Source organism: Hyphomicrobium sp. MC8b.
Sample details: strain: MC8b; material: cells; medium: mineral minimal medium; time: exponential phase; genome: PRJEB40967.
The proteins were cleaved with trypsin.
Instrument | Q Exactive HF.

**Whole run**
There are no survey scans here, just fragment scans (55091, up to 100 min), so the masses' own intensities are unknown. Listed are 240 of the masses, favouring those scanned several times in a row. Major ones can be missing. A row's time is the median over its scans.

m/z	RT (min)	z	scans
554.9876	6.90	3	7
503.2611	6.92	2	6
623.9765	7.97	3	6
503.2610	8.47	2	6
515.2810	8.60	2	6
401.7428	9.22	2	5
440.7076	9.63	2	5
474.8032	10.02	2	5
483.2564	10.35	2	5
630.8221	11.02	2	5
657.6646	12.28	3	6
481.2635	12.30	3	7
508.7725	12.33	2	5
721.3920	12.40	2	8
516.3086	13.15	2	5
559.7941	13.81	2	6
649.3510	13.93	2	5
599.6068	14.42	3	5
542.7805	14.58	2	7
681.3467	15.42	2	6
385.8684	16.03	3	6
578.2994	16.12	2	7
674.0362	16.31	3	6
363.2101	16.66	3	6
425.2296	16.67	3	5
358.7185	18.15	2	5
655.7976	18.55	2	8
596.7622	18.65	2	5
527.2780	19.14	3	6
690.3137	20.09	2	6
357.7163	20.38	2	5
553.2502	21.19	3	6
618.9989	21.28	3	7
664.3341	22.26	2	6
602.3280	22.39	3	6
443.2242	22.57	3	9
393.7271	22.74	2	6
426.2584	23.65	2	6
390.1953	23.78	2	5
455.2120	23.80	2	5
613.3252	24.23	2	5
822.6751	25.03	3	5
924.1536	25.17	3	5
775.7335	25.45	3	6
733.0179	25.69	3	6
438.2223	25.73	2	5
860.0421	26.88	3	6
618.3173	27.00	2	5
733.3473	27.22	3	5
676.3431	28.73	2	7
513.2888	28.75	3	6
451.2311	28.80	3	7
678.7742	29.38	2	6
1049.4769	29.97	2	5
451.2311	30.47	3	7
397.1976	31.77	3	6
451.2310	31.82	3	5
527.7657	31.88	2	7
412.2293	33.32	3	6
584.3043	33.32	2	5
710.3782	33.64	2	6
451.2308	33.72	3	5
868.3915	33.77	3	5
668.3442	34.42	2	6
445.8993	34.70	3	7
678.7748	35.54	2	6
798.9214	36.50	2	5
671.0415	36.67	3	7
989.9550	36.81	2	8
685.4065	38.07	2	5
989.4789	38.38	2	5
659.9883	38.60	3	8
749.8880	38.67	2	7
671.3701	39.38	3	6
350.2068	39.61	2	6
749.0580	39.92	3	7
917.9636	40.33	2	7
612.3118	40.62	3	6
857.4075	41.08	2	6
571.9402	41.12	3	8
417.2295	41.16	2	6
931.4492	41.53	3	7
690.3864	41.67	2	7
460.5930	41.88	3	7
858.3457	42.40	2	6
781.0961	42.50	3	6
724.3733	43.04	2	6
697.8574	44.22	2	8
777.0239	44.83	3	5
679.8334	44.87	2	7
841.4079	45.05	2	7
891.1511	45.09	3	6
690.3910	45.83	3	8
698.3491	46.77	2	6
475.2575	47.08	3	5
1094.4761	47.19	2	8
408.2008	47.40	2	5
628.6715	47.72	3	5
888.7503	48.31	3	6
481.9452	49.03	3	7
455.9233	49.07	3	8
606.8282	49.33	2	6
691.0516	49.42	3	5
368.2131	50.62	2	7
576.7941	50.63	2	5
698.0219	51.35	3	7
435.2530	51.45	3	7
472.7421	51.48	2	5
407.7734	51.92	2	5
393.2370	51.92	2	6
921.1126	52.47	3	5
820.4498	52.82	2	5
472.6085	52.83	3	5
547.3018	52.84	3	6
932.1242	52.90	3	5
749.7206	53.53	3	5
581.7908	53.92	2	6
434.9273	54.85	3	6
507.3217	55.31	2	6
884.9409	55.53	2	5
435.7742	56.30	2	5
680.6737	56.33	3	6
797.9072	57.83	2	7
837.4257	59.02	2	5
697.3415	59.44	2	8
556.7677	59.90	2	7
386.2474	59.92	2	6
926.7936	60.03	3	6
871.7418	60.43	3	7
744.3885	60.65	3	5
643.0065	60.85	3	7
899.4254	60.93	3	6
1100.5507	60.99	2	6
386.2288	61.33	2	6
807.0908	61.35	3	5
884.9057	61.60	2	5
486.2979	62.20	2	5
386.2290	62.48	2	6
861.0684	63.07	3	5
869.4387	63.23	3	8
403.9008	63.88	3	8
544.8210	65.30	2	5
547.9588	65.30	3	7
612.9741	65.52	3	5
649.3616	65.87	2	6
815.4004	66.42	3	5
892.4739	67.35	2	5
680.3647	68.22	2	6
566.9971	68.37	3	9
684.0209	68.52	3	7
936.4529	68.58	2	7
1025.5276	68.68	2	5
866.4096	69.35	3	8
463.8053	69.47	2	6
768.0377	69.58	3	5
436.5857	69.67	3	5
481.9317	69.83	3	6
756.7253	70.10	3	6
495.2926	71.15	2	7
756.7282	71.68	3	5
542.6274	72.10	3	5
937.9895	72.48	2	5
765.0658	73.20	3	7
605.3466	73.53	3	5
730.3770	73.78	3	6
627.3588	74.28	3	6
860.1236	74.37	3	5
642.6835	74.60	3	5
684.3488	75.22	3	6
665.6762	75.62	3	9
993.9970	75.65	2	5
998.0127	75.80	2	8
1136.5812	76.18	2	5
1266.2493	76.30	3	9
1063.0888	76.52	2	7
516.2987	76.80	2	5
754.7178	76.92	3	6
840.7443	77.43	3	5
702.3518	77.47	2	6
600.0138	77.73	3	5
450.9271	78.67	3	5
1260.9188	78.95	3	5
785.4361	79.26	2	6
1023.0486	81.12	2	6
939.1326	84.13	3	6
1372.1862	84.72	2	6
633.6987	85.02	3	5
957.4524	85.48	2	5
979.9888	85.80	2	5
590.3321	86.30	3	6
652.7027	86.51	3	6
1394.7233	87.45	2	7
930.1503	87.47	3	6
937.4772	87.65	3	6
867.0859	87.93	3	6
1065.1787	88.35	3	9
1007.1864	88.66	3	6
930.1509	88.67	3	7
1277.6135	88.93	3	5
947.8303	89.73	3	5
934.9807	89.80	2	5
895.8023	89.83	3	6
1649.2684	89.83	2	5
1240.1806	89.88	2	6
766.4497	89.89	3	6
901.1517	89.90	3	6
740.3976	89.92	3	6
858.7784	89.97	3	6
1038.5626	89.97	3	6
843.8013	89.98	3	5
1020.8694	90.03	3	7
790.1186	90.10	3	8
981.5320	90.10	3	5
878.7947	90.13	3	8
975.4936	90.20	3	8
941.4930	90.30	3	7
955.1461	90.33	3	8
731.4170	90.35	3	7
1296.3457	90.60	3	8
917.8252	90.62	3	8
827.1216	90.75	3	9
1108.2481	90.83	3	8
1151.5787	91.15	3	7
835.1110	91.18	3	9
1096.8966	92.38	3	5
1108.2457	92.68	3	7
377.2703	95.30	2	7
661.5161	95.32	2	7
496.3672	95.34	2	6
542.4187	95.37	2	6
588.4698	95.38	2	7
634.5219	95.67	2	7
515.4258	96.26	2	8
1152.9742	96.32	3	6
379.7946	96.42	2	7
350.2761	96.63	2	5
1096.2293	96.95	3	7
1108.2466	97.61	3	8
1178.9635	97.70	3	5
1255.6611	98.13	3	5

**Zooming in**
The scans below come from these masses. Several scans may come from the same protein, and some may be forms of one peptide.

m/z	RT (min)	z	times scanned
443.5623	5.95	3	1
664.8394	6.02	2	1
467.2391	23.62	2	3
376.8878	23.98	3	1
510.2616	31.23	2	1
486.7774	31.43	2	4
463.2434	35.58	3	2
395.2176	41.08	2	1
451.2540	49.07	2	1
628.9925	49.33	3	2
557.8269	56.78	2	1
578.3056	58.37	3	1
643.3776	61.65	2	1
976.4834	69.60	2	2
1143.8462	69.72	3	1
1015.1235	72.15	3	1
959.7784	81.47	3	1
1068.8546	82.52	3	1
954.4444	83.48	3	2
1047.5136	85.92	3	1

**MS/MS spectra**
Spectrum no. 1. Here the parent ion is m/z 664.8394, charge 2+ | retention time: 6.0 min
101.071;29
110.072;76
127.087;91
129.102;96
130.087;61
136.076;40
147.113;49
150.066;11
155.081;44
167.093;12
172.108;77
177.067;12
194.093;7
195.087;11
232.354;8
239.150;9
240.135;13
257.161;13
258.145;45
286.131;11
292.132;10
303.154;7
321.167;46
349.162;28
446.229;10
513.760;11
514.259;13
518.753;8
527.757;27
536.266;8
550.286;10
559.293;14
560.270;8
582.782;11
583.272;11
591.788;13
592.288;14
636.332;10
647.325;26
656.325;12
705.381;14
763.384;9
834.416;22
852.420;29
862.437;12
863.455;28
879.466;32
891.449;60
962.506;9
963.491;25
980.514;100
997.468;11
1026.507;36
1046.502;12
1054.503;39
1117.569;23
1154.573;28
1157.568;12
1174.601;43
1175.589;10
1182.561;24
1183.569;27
Putative peptide: GPGHTVRGEYQK 99%
From: Ketol-acid reductoisomerase (NADP(+)) (ilvC, A0A1I7N3V1, Hyphomicrobium facile)
Peak identities: {"y1": 147.113, "y7": 879.466, "y8": 980.514, "y9": 1117.569, "y9^2": 559.293, "y10": 1174.601, "y11^2": 636.332, "b2": 155.081, "b4": 349.162, "b7": 705.381, "b9": 891.449, "b9^2": 446.229, "b10": 1054.503, "b10^2": 527.757, "b11": 1182.561, "b11^2": 591.788, "y1-H2O": 129.102, "y1-NH3": 130.087, "y2-H2O": 257.161, "y2-NH3": 258.145, "y6-NH3": 763.384, "y7-NH3": 862.437, "y8-H2O": 962.506, "y8-NH3": 963.491, "y9-H2O^2": 550.286, "y10-NH3": 1157.568, "b3-H2O": 194.093, "b10-H2O^2": 518.753, "b11-H2O^2": 582.782, "b11-NH3^2": 583.272, "a2": 127.087, "a4": 321.167, "a10": 1026.507, "a11": 1154.573, "prec-NH3^2": 656.325, "int(GH-CO)": 167.093, "int(GH)": 195.087, "imm(Q)": 101.071, "imm(H)": 110.072, "imm(Y)": 136.076, "b11^2+i": 592.288, "b11+i": 1183.569}

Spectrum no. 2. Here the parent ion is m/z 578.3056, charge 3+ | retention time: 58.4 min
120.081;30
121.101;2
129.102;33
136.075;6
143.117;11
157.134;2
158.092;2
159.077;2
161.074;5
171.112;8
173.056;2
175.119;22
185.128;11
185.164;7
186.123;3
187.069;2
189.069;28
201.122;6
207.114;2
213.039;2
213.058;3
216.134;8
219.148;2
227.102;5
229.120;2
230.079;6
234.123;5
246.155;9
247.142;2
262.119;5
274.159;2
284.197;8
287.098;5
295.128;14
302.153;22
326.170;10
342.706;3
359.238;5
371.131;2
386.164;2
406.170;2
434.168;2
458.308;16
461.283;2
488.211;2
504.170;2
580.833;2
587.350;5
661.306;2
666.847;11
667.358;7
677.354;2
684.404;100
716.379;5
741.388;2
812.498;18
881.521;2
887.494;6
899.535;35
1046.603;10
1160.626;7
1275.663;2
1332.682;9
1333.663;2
Putative peptide: none found

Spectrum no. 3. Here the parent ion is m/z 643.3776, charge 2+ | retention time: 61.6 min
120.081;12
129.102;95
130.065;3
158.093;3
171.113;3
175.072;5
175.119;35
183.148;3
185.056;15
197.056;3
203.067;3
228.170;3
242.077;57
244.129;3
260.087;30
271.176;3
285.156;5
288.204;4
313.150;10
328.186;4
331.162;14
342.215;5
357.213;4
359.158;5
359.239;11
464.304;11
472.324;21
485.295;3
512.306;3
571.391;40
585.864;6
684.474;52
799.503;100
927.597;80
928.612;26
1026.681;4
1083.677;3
Putative peptide: DSGVKDIVIALR 99%
From: Ketol-acid reductoisomerase (NADP(+)) (ilvC, A0A1I7N3V1, Hyphomicrobium facile)
Peak identities: {"y1": 175.119, "y2": 288.204, "y3": 359.239, "y4": 472.324, "y5": 571.391, "y6": 684.474, "y7": 799.503, "y8": 927.597, "y8^2": 464.304, "y9": 1026.681, "y10": 1083.677, "y11^2": 585.864, "b2": 203.067, "b3": 260.087, "b4": 359.158, "y1-NH3": 158.093, "y2-NH3": 271.176, "y3-NH3": 342.215, "b2-H2O": 185.056, "b3-H2O": 242.077, "a2": 175.072, "a4": 331.162, "int(VK)": 228.170, "int(KD)": 244.129, "int(DIV)": 328.186, "int(KDI)": 357.213}

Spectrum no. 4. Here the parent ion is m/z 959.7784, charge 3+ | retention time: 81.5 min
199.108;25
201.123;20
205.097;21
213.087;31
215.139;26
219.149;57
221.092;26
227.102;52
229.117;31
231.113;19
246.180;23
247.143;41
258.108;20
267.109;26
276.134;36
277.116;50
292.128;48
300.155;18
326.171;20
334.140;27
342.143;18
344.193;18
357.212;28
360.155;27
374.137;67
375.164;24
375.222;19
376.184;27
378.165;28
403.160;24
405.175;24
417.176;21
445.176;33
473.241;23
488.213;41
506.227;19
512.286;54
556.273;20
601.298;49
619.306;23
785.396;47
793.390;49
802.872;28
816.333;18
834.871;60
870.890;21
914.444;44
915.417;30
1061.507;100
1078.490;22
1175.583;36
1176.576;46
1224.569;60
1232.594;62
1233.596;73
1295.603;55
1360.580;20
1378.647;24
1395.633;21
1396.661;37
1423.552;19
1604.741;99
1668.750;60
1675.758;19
Putative peptide: AGFETLVEAGYAPEM(ox)AYFEC(cam)LHEVK 99%
From: Ketol-acid reductoisomerase (NADP(+)) (ilvC, A0A1I7N3V1, Hyphomicrobium facile)
Peak identities: {"y2": 246.180, "y3": 375.222, "y4": 512.286, "y6": 785.396, "y7": 914.444, "y8": 1061.507, "y9": 1224.569, "y10": 1295.603, "y13": 1668.750, "y13^2": 834.871, "b3": 276.134, "b4": 405.175, "b5": 506.227, "b6": 619.306, "y3-H2O": 357.212, "y11-CH4SO": 1378.647, "y13-CH4SO": 1604.741, "y13-CH4SO^2": 802.872, "b5-H2O": 488.213, "b6-H2O": 601.298, "int(EAG)": 258.108, "int(AGY)": 292.128, "int(VEA)": 300.155, "int(GFE)": 334.140, "int(FET-H2O)": 360.155, "int(PEM(ox))": 374.137, "int(FET)": 378.165, "int(APEM(ox))": 445.176}

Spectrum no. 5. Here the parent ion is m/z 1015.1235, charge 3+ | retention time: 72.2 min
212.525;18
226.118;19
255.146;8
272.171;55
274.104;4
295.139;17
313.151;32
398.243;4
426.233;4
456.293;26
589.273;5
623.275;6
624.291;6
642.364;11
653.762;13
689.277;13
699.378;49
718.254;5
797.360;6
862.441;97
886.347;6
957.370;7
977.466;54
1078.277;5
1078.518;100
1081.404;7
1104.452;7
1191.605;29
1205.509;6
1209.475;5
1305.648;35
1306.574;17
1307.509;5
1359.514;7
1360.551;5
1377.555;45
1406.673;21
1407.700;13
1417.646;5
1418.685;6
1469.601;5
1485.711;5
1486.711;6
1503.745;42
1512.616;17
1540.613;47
Putative peptide: APQFTDHC(cam)FTGDYPTNLTDYGGE(me)AVPR 40%
From: Amidophosphoribosyltransferase (purF, A0A1I7NWA4, Hyphomicrobium facile), if the peptide is right
Peak identities: {"y2": 272.171, "y6": 642.364, "y7": 699.378, "y8": 862.441, "y9": 977.466, "y10": 1078.518, "y11": 1191.605, "y12": 1305.648, "y13": 1406.673, "y14": 1503.745, "b7": 797.360, "b8": 957.370, "b9": 1104.452, "b10": 1205.509, "b12": 1377.555, "b12^2": 689.277, "b13": 1540.613, "y2-NH3": 255.146, "y14-H2O": 1485.711, "y14-NH3": 1486.711, "b12-NH3": 1360.551, "a13": 1512.616, "int(PQ)": 226.118, "int(TGD)": 274.104, "int(PTN-H2O)": 295.139, "int(PTN)": 313.151, "int(PTNL)": 426.233}

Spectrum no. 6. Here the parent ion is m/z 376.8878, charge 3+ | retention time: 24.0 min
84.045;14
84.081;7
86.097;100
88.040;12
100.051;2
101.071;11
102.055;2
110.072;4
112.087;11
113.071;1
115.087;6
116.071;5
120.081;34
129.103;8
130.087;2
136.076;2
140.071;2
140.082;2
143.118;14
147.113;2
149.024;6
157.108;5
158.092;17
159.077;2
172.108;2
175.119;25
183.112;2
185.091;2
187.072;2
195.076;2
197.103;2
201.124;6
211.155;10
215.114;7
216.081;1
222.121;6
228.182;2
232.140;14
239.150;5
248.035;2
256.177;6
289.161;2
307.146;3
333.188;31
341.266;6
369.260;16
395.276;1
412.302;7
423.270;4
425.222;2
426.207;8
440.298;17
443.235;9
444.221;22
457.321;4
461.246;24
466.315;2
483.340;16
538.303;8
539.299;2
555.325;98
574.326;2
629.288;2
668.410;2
Putative peptide: RVLADIQTGR 99%
From: Ketol-acid reductoisomerase (NADP(+)) (ilvC, A0A1I7N3V1, Hyphomicrobium facile)
Peak identities: {"y1": 175.119, "y2": 232.140, "y3": 333.188, "y4": 461.246, "y5": 574.326, "b2": 256.177, "b3": 369.260, "b4": 440.298, "b5": 555.325, "b6": 668.410, "y1-H2O": 157.108, "y1-NH3": 158.092, "y2-NH3": 215.114, "y4-H2O": 443.235, "y4-NH3": 444.221, "y4-H2O^2": 222.121, "b2-NH3": 239.150, "b2-NH3^2": 120.081, "b4-NH3": 423.270, "b5-NH3": 538.303, "a2": 228.182, "a3": 341.266, "a4": 412.302, "int(TG)": 159.077, "int(AD)": 187.072, "imm(Q-NH3)": 84.045, "imm(L/I)": 86.097, "imm(D)": 88.040, "imm(Q)": 101.071, "imm(R-NH3)": 112.087}

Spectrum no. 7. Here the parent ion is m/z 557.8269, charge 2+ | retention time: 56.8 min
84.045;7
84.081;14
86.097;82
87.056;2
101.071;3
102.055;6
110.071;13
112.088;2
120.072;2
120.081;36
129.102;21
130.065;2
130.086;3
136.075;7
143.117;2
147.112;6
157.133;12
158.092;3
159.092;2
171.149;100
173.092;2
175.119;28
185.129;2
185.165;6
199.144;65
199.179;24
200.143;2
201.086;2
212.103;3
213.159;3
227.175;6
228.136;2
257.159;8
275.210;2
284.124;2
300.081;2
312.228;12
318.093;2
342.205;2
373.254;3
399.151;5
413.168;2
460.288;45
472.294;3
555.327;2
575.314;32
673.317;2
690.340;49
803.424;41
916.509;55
Putative peptide: VVLIDDSVVR 99%
From: Amidophosphoribosyltransferase (purF, A0A1I7NWA4, Hyphomicrobium facile)
Peak identities: {"y1": 175.119, "y3": 373.254, "y4": 460.288, "y5": 575.314, "y6": 690.340, "y7": 803.424, "y8": 916.509, "b2": 199.144, "b3": 312.228, "y1-NH3": 158.092, "y2-NH3": 257.159, "y6-NH3": 673.317, "a2": 171.149, "int(VL-CO)": 185.165, "int(LI-CO)": 199.179, "int(VL)": 213.159, "int(LI)": 227.175, "int(DDS-H2O)": 300.081, "int(DDS)": 318.093, "int(LID)": 342.205, "imm(L/I)": 86.097, "imm(R-NH3)": 112.088}

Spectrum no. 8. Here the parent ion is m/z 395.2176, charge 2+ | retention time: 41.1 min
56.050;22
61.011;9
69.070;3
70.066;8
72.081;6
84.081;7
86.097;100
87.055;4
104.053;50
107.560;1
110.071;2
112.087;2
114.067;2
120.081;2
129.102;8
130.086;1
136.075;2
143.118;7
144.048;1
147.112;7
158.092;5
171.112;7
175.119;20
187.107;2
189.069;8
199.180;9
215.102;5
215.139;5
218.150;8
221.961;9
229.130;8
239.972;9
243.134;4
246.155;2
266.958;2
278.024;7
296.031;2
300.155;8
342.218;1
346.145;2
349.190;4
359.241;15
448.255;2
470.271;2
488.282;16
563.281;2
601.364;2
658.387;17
Putative peptide: MGIELAR 99%
From: Amidophosphoribosyltransferase (purF, A0A1I7NWA4, Hyphomicrobium facile)
Peak identities: {"y1": 175.119, "y2": 246.155, "y3": 359.241, "y4": 488.282, "y5": 601.364, "y6": 658.387, "b2": 189.069, "y1-NH3": 158.092, "y2-NH3": 229.130, "y4-H2O": 470.271, "int(GI-CO)": 143.118, "int(GI)": 171.112, "int(IE-CO)": 215.139, "int(IE)": 243.134, "int(GIE)": 300.155, "imm(L/I)": 86.097, "imm(M)": 104.053, "imm(R-NH3)": 112.087}

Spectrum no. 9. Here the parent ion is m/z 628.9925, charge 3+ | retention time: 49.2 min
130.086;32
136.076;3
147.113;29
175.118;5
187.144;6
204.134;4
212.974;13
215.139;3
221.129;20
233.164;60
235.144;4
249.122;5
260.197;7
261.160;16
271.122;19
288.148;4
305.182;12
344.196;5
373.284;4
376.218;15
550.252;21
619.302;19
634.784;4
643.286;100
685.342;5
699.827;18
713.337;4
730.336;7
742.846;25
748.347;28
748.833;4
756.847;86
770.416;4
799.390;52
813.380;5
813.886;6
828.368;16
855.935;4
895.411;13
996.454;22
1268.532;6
Putative peptide: MRVYYDRDADINLIK 99%
From: Ketol-acid reductoisomerase (NADP(+)) (ilvC, A0A1I7N3V1, Hyphomicrobium facile)
Peak identities: {"y1": 147.113, "y2": 260.197, "y3": 373.284, "y3^2": 187.144, "b2": 288.148, "b5": 713.337, "b6": 828.368, "b8^2": 550.252, "b10^2": 643.286, "b11^2": 699.827, "b12^2": 756.847, "y1-NH3": 130.086, "b2-NH3": 271.122, "b10-NH3": 1268.532, "imm(Y)": 136.076}

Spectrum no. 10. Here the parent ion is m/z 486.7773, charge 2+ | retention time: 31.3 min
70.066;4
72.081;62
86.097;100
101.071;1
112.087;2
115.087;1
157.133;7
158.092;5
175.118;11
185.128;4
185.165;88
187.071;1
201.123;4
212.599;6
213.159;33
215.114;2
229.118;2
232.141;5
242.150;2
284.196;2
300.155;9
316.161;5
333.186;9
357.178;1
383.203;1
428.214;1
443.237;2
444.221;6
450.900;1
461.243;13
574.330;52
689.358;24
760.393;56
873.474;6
Against scan 6, the neutral mass is about 156.10 Da lighter. Shared peaks include that scan's y1, y2, y3, y4 and y5. Shifted by that mass: that scan's b3 to 213.159 (b2 here), b4 to 284.196 (b3 here).
Putative peptide: VLADIQTGR 99%
From: Ketol-acid reductoisomerase (NADP(+)) (ilvC, A0A1I7N3V1, Hyphomicrobium facile)
Peak identities: {"y1": 175.118, "y2": 232.141, "y3": 333.186, "y4": 461.243, "y5": 574.330, "y6": 689.358, "y7": 760.393, "y8": 873.474, "b2": 213.159, "b3": 284.196, "y1-NH3": 158.092, "y2-NH3": 215.114, "y3-NH3": 316.161, "y4-H2O": 443.237, "y4-NH3": 444.221, "a2": 185.165, "int(LA-CO)": 157.133, "int(LA)": 185.128, "int(AD)": 187.071, "int(DI-CO)": 201.123, "int(DI)": 229.118, "int(IQ)": 242.150, "int(LAD)": 300.155, "int(DIQ)": 357.178, "int(ADIQ)": 428.214, "imm(V)": 72.081, "imm(L/I)": 86.097, "imm(Q)": 101.071, "imm(R-NH3)": 112.087}

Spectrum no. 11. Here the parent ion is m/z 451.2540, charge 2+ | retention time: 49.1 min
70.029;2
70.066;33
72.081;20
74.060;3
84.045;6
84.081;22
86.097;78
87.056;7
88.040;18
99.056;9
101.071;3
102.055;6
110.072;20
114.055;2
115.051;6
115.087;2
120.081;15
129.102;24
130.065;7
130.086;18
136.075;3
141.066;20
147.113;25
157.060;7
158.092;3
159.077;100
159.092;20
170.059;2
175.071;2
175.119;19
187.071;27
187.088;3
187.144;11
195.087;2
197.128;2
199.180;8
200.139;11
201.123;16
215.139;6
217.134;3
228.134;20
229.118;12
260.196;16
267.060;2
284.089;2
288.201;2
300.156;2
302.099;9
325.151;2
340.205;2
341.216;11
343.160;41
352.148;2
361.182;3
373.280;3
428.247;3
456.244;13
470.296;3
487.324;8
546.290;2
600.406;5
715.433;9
Compared with scan 9, the neutral mass is about 983.46 Da lighter. Shared peaks include that scan's y1, y2 and y3.
Putative peptide: DADINLIK 99%
From: Ketol-acid reductoisomerase (NADP(+)) (ilvC, A0A1I7N3V1, Hyphomicrobium facile)
Peak identities: {"y1": 147.113, "y2": 260.196, "y3": 373.280, "y4": 487.324, "y5": 600.406, "y6": 715.433, "b2": 187.071, "b3": 302.099, "y1-H2O": 129.102, "y1-NH3": 130.086, "y4-NH3": 470.296, "b3-H2O": 284.089, "a1": 88.040, "a2": 159.077, "int(IN-CO)": 200.139, "int(DI-CO)": 201.123, "int(IN)": 228.134, "int(DI)": 229.118, "int(ADI)": 300.156, "int(INL)": 341.216, "int(DIN)": 343.160, "int(DINL)": 456.244, "imm(K-NH3)": 84.081, "imm(L/I)": 86.097, "imm(N)": 87.056}

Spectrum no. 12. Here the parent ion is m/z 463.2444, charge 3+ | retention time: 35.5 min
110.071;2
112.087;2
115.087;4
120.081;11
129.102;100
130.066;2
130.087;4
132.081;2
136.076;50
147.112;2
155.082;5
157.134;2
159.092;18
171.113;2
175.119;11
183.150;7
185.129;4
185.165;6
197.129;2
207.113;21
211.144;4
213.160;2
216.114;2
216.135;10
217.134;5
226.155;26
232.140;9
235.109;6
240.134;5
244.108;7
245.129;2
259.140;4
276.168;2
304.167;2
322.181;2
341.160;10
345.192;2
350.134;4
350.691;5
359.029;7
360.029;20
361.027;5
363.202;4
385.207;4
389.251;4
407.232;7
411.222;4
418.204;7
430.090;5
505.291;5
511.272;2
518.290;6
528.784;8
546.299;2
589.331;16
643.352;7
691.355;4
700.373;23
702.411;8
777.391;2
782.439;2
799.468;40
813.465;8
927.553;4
Putative peptide: no reliable match

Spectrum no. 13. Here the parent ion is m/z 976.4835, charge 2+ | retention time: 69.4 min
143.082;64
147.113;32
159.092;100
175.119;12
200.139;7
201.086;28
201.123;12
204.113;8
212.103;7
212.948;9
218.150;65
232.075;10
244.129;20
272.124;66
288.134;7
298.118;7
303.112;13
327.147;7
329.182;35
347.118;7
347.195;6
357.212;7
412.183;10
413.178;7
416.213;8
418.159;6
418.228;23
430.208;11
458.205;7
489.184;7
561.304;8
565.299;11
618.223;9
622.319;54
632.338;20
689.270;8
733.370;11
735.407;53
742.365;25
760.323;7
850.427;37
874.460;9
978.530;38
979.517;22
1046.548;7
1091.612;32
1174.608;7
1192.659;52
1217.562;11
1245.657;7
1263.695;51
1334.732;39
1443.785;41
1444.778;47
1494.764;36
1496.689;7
Putative peptide: no peptide assigned

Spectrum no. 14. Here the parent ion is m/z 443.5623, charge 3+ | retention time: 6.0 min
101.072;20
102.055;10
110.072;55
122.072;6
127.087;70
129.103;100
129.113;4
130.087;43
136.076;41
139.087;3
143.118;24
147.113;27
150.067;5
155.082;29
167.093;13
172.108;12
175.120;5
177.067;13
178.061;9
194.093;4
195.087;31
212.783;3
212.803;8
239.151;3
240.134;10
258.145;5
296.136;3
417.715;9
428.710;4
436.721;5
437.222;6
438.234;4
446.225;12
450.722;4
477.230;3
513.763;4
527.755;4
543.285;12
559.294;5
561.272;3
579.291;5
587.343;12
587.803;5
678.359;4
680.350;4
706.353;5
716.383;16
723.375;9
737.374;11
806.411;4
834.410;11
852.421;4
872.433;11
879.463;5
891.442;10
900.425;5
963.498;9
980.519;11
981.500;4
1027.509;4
The same neutral mass as scan 1, in a different charge state and at about the same time. The peaks in common include that scan's b2, b9, b9^2, b10^2, y1, y7, y8 and y9^2.
Putative peptide: GPGHTVRGEYQK 99%
From: Ketol-acid reductoisomerase (NADP(+)) (ilvC, A0A1I7N3V1, Hyphomicrobium facile)
Peak identities: {"y1": 147.113, "y3": 438.234, "y7": 879.463, "y8": 980.519, "y9^2": 559.294, "y10^2": 587.803, "b2": 155.082, "b9": 891.442, "b9^2": 446.225, "b10^2": 527.755, "y1-H2O": 129.103, "y1-NH3": 130.087, "y2-NH3": 258.145, "y8-NH3": 963.498, "y10-NH3^2": 579.291, "b3-H2O": 194.093, "b9-H2O^2": 437.222, "a2": 127.087, "int(GH-CO)": 167.093, "int(GH)": 195.087, "int(GHT)": 296.136, "imm(Q)": 101.072, "imm(E)": 102.055, "imm(H)": 110.072, "imm(R)": 129.113, "imm(Y)": 136.076}

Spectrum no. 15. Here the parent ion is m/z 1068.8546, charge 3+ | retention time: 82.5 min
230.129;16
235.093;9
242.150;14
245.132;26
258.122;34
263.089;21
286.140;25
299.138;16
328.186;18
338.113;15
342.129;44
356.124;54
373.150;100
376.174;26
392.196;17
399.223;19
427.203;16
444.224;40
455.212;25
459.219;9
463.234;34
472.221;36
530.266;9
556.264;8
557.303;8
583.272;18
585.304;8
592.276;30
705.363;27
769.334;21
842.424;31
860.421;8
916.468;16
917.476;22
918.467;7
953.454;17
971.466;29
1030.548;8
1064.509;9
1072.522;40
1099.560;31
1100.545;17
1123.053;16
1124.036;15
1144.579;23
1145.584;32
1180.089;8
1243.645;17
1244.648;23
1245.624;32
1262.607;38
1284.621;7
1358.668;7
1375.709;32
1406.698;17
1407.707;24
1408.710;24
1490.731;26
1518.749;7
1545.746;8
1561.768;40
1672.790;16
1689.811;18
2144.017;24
Putative peptide: WADVIMMLTPDELQADIYKEQ(-nh3)LEPNMK 50% / WADVIMMLTPDELQADIYKEQLEPN(-nh3)MK 20%
Same sequence; the site is what is uncertain.
From: Ketol-acid reductoisomerase (NADP(+)) (ilvC, A0A1I7N3V1, Hyphomicrobium facile), if the peptide is right
Peak identities, taking the likeliest candidate: {"y3": 392.196, "y4^2": 245.132, "y7": 842.424, "y8": 971.466, "y9": 1099.560, "y10": 1262.607, "y11": 1375.709, "y12": 1490.731, "y13": 1561.768, "y14": 1689.811, "y18": 2144.017, "y18^2": 1072.522, "y19^2": 1123.053, "b2": 258.122, "b3": 373.150, "b4": 472.221, "b5": 585.304, "b23^2": 1358.668, "y8-H2O": 953.454, "y14-NH3": 1672.790, "y24-H2O^2": 1407.707, "a2": 230.129, "a4": 444.224, "int(MM-CO)": 235.093, "int(LQ)": 242.150, "int(MM)": 263.089, "int(ADV)": 286.140, "int(DVI)": 328.186, "int(PDE)": 342.129, "int(IMM)": 376.174, "int(ADVI)": 399.223, "int(PDELQ)": 583.272}

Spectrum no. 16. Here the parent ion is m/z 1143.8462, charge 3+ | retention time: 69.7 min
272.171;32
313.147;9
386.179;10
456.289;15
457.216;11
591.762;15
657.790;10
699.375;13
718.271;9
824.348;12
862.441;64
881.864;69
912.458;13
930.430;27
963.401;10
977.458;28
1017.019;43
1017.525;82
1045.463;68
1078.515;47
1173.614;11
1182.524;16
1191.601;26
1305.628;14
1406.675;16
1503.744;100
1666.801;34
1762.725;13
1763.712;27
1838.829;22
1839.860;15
Putative peptide: DDRAPQFTDHC(cam)FTGDYPTNLTDYGGE(me)AVPR 25%
From: Amidophosphoribosyltransferase (purF, A0A1I7NWA4, Hyphomicrobium facile), if the peptide is right
Peak identities: {"y2": 272.171, "y7": 699.375, "y8": 862.441, "y9": 977.458, "y10": 1078.515, "y11": 1191.601, "y12": 1305.628, "y13": 1406.675, "y14": 1503.744, "y15": 1666.801, "y17": 1838.829, "b15": 1763.712, "b8-H2O^2": 457.216, "int(PTN)": 313.147}

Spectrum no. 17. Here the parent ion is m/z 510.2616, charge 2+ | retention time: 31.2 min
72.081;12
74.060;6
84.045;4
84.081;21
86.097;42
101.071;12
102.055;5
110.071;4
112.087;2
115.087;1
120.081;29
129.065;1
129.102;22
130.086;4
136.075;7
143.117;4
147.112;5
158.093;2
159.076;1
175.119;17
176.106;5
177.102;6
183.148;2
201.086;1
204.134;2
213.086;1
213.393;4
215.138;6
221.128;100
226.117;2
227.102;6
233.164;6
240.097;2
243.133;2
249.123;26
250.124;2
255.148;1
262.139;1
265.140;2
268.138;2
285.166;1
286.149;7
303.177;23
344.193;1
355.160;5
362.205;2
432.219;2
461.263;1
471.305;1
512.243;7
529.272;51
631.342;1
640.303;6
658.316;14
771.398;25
Putative peptide: TFIEPEQR 99%
From: Amidophosphoribosyltransferase (purF, A0A1I7NWA4, Hyphomicrobium facile)
Peak identities: {"y1": 175.119, "y2": 303.177, "y3": 432.219, "y4": 529.272, "y4^2": 265.140, "y5": 658.316, "y6": 771.398, "b2": 249.123, "b3": 362.205, "y1-NH3": 158.093, "y2-H2O": 285.166, "y2-NH3": 286.149, "y4-NH3": 512.243, "y5-H2O": 640.303, "b3-H2O": 344.193, "a1": 74.060, "a2": 221.128, "int(IE-CO)": 215.138, "int(EP)": 227.102, "int(IE)": 243.133, "int(PEQ)": 355.160, "imm(E-H2O)": 84.045, "imm(L/I)": 86.097, "imm(Q)": 101.071, "imm(E)": 102.055, "imm(R-NH3)": 112.087, "imm(F)": 120.081}

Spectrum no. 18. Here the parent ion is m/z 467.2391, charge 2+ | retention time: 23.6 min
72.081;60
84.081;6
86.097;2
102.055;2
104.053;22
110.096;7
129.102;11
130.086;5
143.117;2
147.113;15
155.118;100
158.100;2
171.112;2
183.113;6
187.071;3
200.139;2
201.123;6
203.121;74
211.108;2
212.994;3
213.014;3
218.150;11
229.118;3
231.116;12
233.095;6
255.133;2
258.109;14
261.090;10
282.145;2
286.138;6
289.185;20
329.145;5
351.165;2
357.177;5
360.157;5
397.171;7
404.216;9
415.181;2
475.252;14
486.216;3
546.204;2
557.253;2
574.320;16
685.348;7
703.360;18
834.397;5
Putative peptide: VMEVADAAK 99%
From: Ketol-acid reductoisomerase (NADP(+)) (ilvC, A0A1I7N3V1, Hyphomicrobium facile)
Peak identities: {"y1": 147.113, "y2": 218.150, "y3": 289.185, "y4": 404.216, "y5": 475.252, "y6": 574.320, "y7": 703.360, "y8": 834.397, "b2": 231.116, "b3": 360.157, "y1-H2O": 129.102, "y1-NH3": 130.086, "y2-H2O": 200.139, "y2-NH3": 201.123, "y7-H2O": 685.348, "a2": 203.121, "int(VA-CO)": 143.117, "int(VA)": 171.112, "int(AD)": 187.071, "int(EV-H2O)": 211.108, "int(EV)": 229.118, "int(ME-CO)": 233.095, "int(ADA)": 258.109, "int(ME)": 261.090, "int(VAD)": 286.138, "int(ADAA)": 329.145, "int(VADA)": 357.177, "int(EVAD)": 415.181, "imm(V)": 72.081, "imm(K-NH3)": 84.081, "imm(E)": 102.055, "imm(M)": 104.053}

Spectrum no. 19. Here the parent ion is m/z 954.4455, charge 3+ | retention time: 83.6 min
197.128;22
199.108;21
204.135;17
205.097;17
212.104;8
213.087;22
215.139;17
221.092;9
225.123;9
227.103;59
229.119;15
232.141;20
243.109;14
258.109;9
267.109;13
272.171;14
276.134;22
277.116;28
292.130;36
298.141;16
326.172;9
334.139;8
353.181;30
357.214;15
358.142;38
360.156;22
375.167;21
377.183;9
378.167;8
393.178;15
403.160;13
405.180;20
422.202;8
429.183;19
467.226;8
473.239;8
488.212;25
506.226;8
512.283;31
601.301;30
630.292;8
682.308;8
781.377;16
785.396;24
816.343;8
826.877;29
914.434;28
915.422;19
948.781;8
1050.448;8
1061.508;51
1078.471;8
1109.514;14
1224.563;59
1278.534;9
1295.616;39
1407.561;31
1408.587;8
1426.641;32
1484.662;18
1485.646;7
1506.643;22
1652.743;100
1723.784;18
Against scan 4, the neutral mass is about 16.00 Da lighter. The peaks in common include that scan's b4, b5, y4, y6, y7, y8, y9 and y10. Moved by the same mass, divided by the ion's charge: scan 4's y13 to 1652.743, y13^2 to 826.877.
Putative peptide: AGFETLVEAGYAPEMAYFEC(cam)LHEVK 99%
From: Ketol-acid reductoisomerase (NADP(+)) (ilvC, A0A1I7N3V1, Hyphomicrobium facile)
Peak identities: {"y4": 512.283, "y6": 785.396, "y7": 914.434, "y8": 1061.508, "y9": 1224.563, "y10": 1295.616, "y11": 1426.641, "y13": 1652.743, "y13^2": 826.877, "y14": 1723.784, "b3": 276.134, "b4": 405.180, "b5": 506.226, "y3-H2O": 357.214, "b5-H2O": 488.212, "b6-H2O": 601.301, "a4": 377.183, "prec-NH3^3": 948.781, "int(TL-H2O)": 197.128, "int(PE-CO)": 199.108, "int(GF)": 205.097, "int(TL)": 215.139, "int(GY)": 221.092, "int(PE)": 227.103, "int(VE)": 229.119, "int(EAG)": 258.109, "int(HE)": 267.109, "int(FE)": 277.116, "int(AGY)": 292.130, "int(APE)": 298.141, "int(GFE)": 334.139, "int(PEM)": 358.142, "int(FET-H2O)": 360.156, "int(FET)": 378.167, "int(APEM)": 429.183}

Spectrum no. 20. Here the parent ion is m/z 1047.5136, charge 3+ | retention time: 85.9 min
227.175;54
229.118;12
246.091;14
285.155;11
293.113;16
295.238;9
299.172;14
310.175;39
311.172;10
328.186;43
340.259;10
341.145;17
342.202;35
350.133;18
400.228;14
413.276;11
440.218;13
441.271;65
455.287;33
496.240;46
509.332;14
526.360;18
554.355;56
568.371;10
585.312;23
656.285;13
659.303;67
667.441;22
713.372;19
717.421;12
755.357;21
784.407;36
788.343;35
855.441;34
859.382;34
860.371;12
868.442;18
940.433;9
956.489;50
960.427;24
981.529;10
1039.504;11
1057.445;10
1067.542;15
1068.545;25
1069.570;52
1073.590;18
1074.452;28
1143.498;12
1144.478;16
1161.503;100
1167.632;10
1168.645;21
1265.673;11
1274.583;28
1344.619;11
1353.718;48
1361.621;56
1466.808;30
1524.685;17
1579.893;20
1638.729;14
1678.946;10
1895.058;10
Putative peptide: LIVDLIYEGGIANMNYSISNTAEYGEYK 99%
From: Ketol-acid reductoisomerase (NADP(+)) (ilvC, A0A1I7N3V1, Hyphomicrobium facile)
Peak identities: {"y2": 310.175, "y4": 496.240, "y5": 659.303, "y6": 788.343, "y7": 859.382, "y8": 960.427, "y10": 1161.503, "y11": 1274.583, "y12": 1361.621, "y13": 1524.685, "y14": 1638.729, "b2": 227.175, "b4": 441.271, "b5": 554.355, "b6": 667.441, "b10": 1073.590, "y9-NH3": 1057.445, "y10-H2O": 1143.498, "y10-NH3": 1144.478, "a4": 413.276, "a5": 526.360, "int(DL)": 229.118, "int(NM)": 246.091, "int(YE)": 293.113, "int(IAN)": 299.172, "int(IVD)": 328.186, "int(DLI)": 342.202, "int(YEG)": 350.133}

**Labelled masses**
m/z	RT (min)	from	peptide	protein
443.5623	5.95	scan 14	GPGHTVRGEYQK	ilvC
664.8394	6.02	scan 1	GPGHTVRGEYQK	ilvC
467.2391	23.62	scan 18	VMEVADAAK	ilvC
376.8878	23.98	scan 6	RVLADIQTGR	ilvC
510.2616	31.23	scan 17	TFIEPEQR	purF
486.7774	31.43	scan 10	VLADIQTGR	ilvC
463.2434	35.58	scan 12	unlabelled	-
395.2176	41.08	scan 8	MGIELAR	purF
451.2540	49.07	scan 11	DADINLIK	ilvC
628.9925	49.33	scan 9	MRVYYDRDADINLIK	ilvC
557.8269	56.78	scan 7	VVLIDDSVVR	purF
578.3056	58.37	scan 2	unlabelled	-
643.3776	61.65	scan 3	DSGVKDIVIALR	ilvC
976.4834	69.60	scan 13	unlabelled	-
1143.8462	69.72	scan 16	DDRAPQFTDHC(cam)FTGDYPTNLTDYGGE(me)AVPR (only a guess)	purF, if the peptide is right
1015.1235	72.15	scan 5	APQFTDHC(cam)FTGDYPTNLTDYGGE(me)AVPR (only a guess)	purF, if the peptide is right
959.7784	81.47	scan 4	AGFETLVEAGYAPEM(ox)AYFEC(cam)LHEVK	ilvC
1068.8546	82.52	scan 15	WADVIMMLTPDELQADIYKEQ(-nh3)LEPNMK (uncertain)	ilvC, if the peptide is right
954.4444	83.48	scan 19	AGFETLVEAGYAPEMAYFEC(cam)LHEVK	ilvC
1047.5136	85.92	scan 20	LIVDLIYEGGIANMNYSISNTAEYGEYK	ilvC

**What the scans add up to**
- Scans 1, 3, 4, 6, 9, 10, 11, 14, 18, 19 and 20: 9 peptides of Ketol-acid reductoisomerase (NADP(+)) (ilvC, A0A1I7N3V1, Hyphomicrobium facile). These scans cover residues 1-15, 37-48, 64-72, 132-143, 209-261 and 277-286 of its 339 residues. Scan 15 may belong here too.
- Scans 7, 8 and 17: 3 peptides of Amidophosphoribosyltransferase (purF, A0A1I7NWA4, Hyphomicrobium facile). These scans cover residues 288-294, 338-345 and 367-376 of its 495 residues. Scans 5 and 16 may belong here too.